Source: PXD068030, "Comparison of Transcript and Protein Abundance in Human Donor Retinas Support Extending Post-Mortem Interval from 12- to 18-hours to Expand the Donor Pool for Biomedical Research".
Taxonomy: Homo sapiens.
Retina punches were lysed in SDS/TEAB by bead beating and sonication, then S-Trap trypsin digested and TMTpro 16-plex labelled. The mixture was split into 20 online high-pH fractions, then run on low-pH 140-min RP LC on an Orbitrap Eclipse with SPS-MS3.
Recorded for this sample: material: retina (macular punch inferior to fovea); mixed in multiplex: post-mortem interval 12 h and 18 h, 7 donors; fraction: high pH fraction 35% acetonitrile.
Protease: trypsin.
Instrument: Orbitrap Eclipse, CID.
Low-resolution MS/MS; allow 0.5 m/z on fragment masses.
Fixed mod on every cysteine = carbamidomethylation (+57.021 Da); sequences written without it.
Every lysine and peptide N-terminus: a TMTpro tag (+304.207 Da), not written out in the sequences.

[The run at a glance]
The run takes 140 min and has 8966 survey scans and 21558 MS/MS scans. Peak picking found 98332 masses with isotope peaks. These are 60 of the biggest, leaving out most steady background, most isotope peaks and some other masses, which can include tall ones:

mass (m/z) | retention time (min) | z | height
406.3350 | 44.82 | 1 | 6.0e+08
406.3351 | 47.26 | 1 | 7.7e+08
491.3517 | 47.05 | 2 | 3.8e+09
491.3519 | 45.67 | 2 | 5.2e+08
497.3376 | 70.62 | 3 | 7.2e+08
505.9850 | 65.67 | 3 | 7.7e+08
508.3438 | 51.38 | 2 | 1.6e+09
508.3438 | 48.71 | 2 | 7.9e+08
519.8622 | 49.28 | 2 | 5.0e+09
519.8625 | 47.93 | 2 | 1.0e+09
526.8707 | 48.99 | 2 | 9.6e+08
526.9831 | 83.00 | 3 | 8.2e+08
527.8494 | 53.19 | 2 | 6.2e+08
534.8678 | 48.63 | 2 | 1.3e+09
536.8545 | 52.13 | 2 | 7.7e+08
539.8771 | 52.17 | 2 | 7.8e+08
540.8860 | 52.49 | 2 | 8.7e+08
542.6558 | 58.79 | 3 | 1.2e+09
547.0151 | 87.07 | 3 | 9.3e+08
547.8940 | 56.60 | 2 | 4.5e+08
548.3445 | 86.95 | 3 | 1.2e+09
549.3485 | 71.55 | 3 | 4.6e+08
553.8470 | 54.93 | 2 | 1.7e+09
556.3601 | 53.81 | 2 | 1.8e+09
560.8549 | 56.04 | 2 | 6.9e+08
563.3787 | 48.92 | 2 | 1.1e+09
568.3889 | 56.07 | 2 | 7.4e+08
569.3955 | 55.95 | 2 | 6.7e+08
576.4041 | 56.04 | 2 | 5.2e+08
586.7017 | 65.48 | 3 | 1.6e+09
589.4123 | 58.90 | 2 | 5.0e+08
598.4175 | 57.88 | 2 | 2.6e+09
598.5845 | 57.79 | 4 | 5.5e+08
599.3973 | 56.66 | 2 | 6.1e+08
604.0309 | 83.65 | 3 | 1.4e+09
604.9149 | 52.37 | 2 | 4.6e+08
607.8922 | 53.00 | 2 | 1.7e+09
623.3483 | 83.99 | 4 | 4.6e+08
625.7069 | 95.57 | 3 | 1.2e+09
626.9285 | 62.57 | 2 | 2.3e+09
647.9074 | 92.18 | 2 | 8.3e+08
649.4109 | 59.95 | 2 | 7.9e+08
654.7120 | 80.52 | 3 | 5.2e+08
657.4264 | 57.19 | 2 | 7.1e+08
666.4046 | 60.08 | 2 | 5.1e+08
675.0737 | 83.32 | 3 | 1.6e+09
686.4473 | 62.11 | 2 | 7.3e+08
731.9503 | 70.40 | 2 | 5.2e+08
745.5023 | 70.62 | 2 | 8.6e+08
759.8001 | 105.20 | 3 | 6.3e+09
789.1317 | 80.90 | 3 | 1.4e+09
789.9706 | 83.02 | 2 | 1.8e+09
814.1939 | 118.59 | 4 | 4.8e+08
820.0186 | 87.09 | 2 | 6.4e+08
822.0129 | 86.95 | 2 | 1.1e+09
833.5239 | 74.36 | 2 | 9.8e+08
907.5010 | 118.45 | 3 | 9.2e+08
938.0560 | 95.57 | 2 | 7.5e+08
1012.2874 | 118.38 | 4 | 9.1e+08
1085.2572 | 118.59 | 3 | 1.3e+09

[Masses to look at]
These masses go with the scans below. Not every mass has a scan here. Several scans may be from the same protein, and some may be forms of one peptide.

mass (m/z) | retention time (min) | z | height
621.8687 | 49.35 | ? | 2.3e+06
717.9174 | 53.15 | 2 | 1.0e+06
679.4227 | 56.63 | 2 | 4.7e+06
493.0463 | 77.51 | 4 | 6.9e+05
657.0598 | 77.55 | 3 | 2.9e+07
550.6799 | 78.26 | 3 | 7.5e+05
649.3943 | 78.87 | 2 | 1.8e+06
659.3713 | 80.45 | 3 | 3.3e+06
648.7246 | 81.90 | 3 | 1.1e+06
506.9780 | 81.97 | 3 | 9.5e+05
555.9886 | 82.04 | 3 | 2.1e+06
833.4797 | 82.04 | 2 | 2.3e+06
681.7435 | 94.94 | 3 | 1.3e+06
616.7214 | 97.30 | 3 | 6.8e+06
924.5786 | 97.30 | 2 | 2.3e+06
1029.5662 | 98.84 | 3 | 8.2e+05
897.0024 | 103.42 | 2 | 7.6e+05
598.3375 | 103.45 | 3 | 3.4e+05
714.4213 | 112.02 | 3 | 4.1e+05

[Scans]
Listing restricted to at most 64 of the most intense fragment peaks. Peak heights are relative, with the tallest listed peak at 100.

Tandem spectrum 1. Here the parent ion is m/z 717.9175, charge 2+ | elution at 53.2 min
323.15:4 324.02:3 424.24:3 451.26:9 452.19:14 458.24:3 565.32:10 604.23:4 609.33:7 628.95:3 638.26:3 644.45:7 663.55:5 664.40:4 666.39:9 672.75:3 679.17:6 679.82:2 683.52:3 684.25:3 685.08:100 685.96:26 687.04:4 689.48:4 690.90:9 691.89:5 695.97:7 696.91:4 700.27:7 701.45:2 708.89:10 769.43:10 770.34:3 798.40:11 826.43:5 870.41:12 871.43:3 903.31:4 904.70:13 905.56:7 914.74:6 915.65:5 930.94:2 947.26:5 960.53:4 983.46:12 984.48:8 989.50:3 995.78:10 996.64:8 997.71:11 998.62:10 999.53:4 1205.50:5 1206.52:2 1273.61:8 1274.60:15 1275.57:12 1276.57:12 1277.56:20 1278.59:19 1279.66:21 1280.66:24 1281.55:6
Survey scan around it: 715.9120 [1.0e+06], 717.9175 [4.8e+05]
Ions assigned:
451.26 y1 +K
609.33 y3 +GT
769.43 y4 +C
870.41 y5 +T
983.46 y6 +L
452.19 b1 +F
565.32 b2 +L
666.39 b3 +T
826.43 b4 +C
984.48 b6 +GT
424.24 a1
798.40 a4
708.89 precursor-H2O^2
770.34 y4 13C
871.43 y5 13C
Proposed sequence: FLTCGTK
Confidence: high
Other contenders: none

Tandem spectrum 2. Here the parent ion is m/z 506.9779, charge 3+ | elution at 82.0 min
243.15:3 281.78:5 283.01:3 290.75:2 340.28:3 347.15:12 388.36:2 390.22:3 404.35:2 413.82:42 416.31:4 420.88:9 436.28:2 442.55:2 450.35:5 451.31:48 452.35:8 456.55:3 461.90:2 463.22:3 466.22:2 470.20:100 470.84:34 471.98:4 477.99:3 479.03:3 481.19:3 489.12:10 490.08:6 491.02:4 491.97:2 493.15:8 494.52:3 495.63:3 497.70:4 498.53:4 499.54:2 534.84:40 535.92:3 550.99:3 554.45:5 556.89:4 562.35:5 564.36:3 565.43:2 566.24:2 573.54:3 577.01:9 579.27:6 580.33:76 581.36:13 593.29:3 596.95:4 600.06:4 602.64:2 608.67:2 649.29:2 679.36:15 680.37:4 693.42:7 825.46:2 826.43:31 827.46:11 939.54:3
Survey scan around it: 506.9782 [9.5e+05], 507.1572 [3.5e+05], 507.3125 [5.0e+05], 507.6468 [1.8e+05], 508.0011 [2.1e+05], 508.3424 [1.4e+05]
Ions assigned:
451.31 y1 +K
580.33 y2 +E
693.42 y3 +I
347.15 y3^2
420.88 y4^2 +F
679.36 b3 +VFQ
826.43 b4 +F
413.82 b4^2
939.54 b5 +I
470.20 b5^2
534.84 b6^2 +E
562.35 y2-H2O
452.35 y1 13C
581.36 y2 13C
680.37 b3 13C
827.46 b4 13C
Proposed sequence: VFQFIEK
Confidence: moderate
Other contenders: VFQFLEK, very low

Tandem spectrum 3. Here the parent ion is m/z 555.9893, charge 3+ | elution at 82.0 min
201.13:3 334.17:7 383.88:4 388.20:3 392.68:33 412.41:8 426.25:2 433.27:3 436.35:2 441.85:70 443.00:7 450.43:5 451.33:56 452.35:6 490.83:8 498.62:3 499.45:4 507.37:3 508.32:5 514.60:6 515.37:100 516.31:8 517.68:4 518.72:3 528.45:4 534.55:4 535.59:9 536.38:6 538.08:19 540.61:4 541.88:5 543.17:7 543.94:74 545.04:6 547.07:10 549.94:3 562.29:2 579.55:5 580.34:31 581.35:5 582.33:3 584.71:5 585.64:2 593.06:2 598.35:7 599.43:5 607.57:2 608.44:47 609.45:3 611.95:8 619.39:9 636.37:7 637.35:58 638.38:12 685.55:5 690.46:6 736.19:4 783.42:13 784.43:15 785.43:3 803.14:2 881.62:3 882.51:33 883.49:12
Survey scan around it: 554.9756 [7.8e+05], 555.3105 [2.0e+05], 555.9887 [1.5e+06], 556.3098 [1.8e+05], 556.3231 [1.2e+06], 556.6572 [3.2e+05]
Ions assigned:
451.33 y1 +K
580.34 y2 +E
637.35 y3 +G
784.43 y4 +F
636.37 b3 +SPF
783.42 b4 +F
882.51 b5 +V
441.85 b5^2
515.37 b6^2 +F
543.94 b7^2 +G
562.29 y2-H2O
619.39 y3-H2O
392.68 y4^2 or b4^2
608.44 b8^2 or a3
452.35 y1 13C
581.35 y2 13C
638.38 y3 13C
785.43 y4 13C
Proposed sequence: SPFFVFGEK
Confidence: very high
Other contenders: none

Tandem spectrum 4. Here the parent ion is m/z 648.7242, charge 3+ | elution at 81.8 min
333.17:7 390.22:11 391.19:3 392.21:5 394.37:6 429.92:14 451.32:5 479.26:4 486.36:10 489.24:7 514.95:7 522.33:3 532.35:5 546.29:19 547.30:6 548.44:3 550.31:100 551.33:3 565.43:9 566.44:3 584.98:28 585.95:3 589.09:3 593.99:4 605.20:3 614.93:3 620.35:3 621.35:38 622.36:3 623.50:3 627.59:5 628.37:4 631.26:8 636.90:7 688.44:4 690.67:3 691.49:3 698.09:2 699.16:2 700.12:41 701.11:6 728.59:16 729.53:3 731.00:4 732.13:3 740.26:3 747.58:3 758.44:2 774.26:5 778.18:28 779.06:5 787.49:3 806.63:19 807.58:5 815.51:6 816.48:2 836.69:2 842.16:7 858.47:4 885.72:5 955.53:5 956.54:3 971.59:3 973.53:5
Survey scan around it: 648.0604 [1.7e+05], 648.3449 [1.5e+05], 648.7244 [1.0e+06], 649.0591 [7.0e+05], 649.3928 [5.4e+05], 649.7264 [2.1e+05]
Ions assigned:
333.17 y3 +ASR
390.22 y4 +G
546.29 y6 +GV
758.44 y8 +LV
815.51 y9 +G
973.53 y11 +GT
688.44 b5
787.49 b6 +V
858.47 b7 +A
429.92 b7^2
971.59 b8 +L
486.36 b8^2
565.43 b10^2 +GT
700.12 b13^2 +GLV
778.18 b15^2 +GV
806.63 b16^2 +G
584.98 b11-H2O^2
532.35 a3
728.59 y17^2 or b14^2
391.19 y4 13C
547.30 y6 13C
816.48 y9 13C
Proposed sequence: LAAGAVALGTGLVGVGASR
Confidence: very high
Other contenders: none

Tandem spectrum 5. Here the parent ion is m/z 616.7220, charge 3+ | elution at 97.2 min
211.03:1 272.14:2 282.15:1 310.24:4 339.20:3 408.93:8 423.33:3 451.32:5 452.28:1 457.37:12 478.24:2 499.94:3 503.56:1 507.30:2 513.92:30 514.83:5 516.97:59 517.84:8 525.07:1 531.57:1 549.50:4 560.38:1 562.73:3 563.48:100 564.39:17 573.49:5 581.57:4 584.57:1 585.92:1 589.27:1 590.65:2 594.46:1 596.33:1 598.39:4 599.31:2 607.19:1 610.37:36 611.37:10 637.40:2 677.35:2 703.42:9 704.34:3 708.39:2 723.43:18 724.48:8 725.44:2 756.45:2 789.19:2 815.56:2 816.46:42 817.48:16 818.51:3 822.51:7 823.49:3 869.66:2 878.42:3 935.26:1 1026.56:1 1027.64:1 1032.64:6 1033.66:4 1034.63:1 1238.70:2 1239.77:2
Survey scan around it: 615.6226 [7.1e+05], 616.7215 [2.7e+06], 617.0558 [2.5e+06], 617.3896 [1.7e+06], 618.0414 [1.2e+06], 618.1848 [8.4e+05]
Ions assigned:
272.14 y2 +PR
610.37 y5 +PLQ
723.43 y6 +L
822.51 y7 +V
1032.64 y9 +PL
516.97 y9^2
573.49 y10^2 +L
507.30 b2 +MA
703.42 b4 +PV
816.46 b5 +L
457.37 b6^2 +P
513.92 b7^2 +L
563.48 b8^2 +V
1238.70 b9 +L
789.19 b12^2 +PLQ
611.37 y5 13C
704.34 b4 13C
724.48 y6 13C
817.48 b5 13C
823.49 y7 13C
1033.66 y9 13C
1239.77 b9 13C
Proposed sequence: MAPVLPLVLPLQPR
Confidence: very high
Other contenders: none

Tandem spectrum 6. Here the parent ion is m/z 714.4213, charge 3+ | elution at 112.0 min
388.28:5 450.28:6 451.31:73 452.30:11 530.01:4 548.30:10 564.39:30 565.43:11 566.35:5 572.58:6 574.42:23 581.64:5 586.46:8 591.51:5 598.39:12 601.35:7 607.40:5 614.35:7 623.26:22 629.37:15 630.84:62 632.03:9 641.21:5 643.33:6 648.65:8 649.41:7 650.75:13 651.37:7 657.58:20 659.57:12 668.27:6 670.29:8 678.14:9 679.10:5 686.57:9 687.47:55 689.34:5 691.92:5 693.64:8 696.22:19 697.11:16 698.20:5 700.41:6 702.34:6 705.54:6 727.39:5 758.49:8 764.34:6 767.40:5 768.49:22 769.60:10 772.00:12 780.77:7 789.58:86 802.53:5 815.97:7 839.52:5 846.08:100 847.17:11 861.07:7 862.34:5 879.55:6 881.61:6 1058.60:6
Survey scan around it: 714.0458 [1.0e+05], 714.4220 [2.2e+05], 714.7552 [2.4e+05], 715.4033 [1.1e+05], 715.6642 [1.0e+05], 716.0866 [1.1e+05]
Ions assigned:
451.31 y1 +K
564.39 y2 +L
768.49 y4 +GF
881.61 y5 +L
548.30 b2 +NE
574.42 b8^2
630.84 b9^2 +L
687.47 b10^2 +L
789.58 b12^2 +GF
846.08 b13^2 +L
607.40 a3
452.30 y1 13C
565.43 y2 13C
769.60 y4 13C
Proposed sequence: NESNLGDLLLGFLK
Confidence: very high
Other contenders: none

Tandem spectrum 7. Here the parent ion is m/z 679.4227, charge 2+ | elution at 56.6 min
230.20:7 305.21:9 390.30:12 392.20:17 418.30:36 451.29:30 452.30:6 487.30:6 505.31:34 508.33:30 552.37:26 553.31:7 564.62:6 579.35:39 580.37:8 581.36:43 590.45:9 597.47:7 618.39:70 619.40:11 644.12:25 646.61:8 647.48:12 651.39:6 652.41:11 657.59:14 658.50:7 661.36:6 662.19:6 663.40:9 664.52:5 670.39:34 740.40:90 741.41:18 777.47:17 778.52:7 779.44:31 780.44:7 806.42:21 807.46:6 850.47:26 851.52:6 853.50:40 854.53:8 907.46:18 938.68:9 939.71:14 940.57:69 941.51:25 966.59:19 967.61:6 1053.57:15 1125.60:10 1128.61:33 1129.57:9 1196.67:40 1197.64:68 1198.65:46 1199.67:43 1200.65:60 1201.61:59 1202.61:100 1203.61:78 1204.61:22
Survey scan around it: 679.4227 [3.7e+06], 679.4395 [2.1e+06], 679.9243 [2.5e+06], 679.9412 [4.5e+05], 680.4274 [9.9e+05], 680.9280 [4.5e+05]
Ions assigned:
451.29 y1 +K
552.37 y2 +T
740.40 y4 +GM
853.50 y5 +I
966.59 y6 +L
392.20 b1 +S
505.31 b2 +L
618.39 b3 +I
806.42 b5 +GM
907.46 b6 +T
487.30 b2-H2O
590.45 a3
670.39 precursor-H2O^2
452.30 y1 13C
553.31 y2 13C
619.40 b3 13C
741.41 y4 13C
807.46 b5 13C
854.53 y5 13C
967.61 y6 13C
Proposed sequence: SLIGMTK
Confidence: low
Other contenders: none

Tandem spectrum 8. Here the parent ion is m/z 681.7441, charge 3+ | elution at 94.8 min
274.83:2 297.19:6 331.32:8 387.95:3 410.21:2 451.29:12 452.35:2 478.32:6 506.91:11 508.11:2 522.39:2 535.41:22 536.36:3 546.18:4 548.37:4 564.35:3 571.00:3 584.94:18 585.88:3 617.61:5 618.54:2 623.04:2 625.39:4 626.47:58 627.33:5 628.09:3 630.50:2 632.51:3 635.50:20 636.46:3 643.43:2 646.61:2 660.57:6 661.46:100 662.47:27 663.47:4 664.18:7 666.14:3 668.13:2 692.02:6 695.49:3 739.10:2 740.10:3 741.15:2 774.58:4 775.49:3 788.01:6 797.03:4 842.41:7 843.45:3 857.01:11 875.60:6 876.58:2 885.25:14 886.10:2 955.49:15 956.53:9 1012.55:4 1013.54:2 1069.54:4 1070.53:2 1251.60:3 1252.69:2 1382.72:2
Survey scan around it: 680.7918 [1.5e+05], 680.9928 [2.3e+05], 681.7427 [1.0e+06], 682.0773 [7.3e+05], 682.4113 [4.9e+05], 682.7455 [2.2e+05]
Ions assigned:
451.29 y1 +K
564.35 y2 +L
661.46 y3 +P
774.58 y4 +L
875.60 y5 +T
548.37 b2 +EN
695.49 b3 +F
842.41 b4 +F
955.49 b5 +L
1012.55 b6 +G
506.91 b6^2
1069.54 b7 +G
535.41 b7^2
584.94 b8^2 +V
635.50 b9^2 +T
1382.72 b10 +L
692.02 b10^2
643.43 y3-H2O
626.47 b9-H2O^2
452.35 y1 13C
662.47 y3 13C
775.49 y4 13C
843.45 b4 13C
876.58 y5 13C
956.53 b5 13C
1013.54 b6 13C
1070.53 b7 13C
Proposed sequence: ENFFLGGVTLPLK
Confidence: very high
Other contenders: none

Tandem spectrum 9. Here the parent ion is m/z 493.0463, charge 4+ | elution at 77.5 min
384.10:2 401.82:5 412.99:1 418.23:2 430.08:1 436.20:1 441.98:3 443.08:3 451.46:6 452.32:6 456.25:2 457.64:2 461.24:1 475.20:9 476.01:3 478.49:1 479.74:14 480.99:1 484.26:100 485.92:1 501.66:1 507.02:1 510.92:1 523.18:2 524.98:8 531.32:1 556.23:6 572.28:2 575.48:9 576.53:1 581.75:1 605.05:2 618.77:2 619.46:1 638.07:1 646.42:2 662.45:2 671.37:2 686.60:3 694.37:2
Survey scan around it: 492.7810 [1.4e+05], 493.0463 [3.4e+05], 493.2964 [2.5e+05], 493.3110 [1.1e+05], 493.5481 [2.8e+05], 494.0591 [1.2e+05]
Ions assigned:
451.46 y1 +K
475.20 y5^2
524.98 y6^2 +V
575.48 y7^2 +T
686.60 b10^2
Proposed sequence: LLDSSTVTHLFK
Confidence: very high
Other contenders: none

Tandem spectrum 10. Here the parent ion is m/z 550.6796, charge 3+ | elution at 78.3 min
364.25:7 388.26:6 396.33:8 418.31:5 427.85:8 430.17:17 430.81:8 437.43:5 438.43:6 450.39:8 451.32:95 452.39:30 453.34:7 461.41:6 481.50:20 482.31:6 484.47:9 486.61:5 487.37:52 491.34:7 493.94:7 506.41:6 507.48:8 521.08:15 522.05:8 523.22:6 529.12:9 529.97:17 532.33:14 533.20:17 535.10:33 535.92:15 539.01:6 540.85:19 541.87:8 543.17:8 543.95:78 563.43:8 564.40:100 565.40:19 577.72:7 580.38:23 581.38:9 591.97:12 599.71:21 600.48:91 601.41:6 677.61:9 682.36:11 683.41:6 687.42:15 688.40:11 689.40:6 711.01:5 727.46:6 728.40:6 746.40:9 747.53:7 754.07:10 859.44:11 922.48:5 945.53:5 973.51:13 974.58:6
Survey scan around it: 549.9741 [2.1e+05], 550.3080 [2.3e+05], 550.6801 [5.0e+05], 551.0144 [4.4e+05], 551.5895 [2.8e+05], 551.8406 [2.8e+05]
Ions assigned:
451.32 y1 +K
564.40 y2 +I
677.61 y3 +I
396.33 y4^2 +N
481.50 y6^2 +GI
746.40 b4
859.44 b5 +I
430.17 b5^2
973.51 b6 +N
487.37 b6^2
543.95 b7^2 +I
600.48 b8^2 +I
728.40 b4-H2O
535.10 b7-H2O^2
452.39 y1 13C
565.40 y2 13C
974.58 b6 13C
Proposed sequence: TPWGINIIK
Confidence: very high
Other contenders: none

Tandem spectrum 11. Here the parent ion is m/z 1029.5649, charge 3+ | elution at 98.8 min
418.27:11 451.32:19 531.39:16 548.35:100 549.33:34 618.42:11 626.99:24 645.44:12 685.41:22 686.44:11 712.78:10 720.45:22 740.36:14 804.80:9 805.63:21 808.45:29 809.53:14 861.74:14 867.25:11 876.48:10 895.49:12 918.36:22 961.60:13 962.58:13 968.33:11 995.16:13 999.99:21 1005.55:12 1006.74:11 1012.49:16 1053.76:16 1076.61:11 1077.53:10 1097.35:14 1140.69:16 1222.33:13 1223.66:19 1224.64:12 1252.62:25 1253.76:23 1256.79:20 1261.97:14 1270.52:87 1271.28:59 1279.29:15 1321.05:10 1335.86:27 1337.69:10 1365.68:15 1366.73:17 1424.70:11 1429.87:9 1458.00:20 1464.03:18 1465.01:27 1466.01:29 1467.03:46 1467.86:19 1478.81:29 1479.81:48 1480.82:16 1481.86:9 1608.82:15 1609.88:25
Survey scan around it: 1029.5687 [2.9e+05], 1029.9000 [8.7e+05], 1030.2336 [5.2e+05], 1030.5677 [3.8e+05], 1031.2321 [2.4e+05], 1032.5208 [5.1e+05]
Ions assigned:
451.32 y1 +K
548.35 y2 +P
685.41 y3 +H
961.60 y5 +YL
1076.61 y6 +D
1223.66 y7 +F
1608.82 y11
804.80 y11^2
861.74 y12^2 +I
418.27 b1 +I
531.39 b2 +L
645.44 b3 +N
808.45 b4 +Y
895.49 b5 +S
1252.62 b8 +QND
1365.68 b9 +L
1478.81 b10 +I
740.36 b10^2
1270.52 b19^2
1005.55 b6-H2O
1337.69 a9
549.33 y2 13C
686.44 y3 13C
809.53 b4 13C
1253.76 b8 13C
Proposed sequence: ILNYSQNDLIGQSLFDYLHPK
Confidence: very high
Other contenders: none

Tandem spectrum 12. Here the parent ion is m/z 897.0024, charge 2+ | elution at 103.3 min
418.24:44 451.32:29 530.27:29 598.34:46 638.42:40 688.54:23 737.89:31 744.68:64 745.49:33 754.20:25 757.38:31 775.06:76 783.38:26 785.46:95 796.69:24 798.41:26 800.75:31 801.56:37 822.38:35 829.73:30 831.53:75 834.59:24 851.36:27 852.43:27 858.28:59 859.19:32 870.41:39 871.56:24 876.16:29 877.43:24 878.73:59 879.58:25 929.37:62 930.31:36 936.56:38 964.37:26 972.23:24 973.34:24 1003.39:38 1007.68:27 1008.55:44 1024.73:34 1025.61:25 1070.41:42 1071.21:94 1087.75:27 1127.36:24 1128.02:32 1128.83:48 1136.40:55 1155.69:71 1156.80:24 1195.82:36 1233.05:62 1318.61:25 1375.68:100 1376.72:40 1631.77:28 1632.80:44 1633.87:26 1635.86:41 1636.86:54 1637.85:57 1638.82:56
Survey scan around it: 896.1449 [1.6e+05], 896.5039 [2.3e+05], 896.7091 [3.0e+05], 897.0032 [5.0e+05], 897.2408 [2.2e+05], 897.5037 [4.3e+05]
Ions assigned:
451.32 y3 +LYR
598.34 y4 +F
798.41 y6 +AE
1008.55 y8 +LP
1155.69 y9 +F
1318.61 y10 +Y
1375.68 y11 +G
688.54 y11^2
418.24 b1 +L
638.42 b3 +GY
785.46 b4 +F
1195.82 b8
877.43 y7-H2O
1156.80 y9 13C
1376.72 y11 13C
Proposed sequence: LGYFLPAEFLYR
Confidence: very high
Other contenders: none

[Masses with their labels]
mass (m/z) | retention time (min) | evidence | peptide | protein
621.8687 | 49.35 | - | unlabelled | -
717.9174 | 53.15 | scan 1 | FLTCGTK | PIK3C2A
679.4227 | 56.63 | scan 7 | SLIGMTK (uncertain) | SNX1, if the peptide is right
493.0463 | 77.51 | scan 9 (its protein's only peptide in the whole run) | LLDSSTVTHLFK | PSMA6 (rests on one peptide)
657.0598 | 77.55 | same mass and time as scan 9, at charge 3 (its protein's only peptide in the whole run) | LLDSSTVTHLFK | PSMA6 (rests on one peptide)
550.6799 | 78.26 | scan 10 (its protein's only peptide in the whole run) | TPWGINIIK | ARHGAP23 (rests on one peptide)
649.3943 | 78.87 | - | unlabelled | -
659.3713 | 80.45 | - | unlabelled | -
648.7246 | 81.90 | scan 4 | LAAGAVALGTGLVGVGASR | ROM1
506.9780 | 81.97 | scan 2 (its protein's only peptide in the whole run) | VFQFIEK (I or L uncertain) | ATP11B (or a close relative) (rests on one peptide)
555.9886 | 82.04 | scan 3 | SPFFVFGEK | DHX9
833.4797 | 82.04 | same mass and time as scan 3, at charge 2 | SPFFVFGEK | DHX9
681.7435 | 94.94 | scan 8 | ENFFLGGVTLPLK | PIK3C2A
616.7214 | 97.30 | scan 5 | MAPVLPLVLPLQPR | ROM1
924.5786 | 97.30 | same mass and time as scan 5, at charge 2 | MAPVLPLVLPLQPR | ROM1
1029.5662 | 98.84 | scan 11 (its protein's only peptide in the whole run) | ILNYSQNDLIGQSLFDYLHPK | BMAL1 (rests on one peptide)
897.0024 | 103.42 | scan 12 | LGYFLPAEFLYR | C11orf54
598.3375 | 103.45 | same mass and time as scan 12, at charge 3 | LGYFLPAEFLYR | C11orf54
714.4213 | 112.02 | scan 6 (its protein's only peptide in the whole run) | NESNLGDLLLGFLK | TENT2 (rests on one peptide)

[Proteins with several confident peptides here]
- Scans 1 and 8: 2 peptides of Phosphatidylinositol 4-phosphate 3-kinase C2 domain-containing subunit alpha (PIK3C2A, O00443). These scans cover residues 801-807 and 1654-1666 of its 1686 residues.
- Scans 4 and 5: 2 peptides of Rod outer segment membrane protein 1 (ROM1, Q03395). These scans cover residues 1-14 and 67-85 of its 351 residues.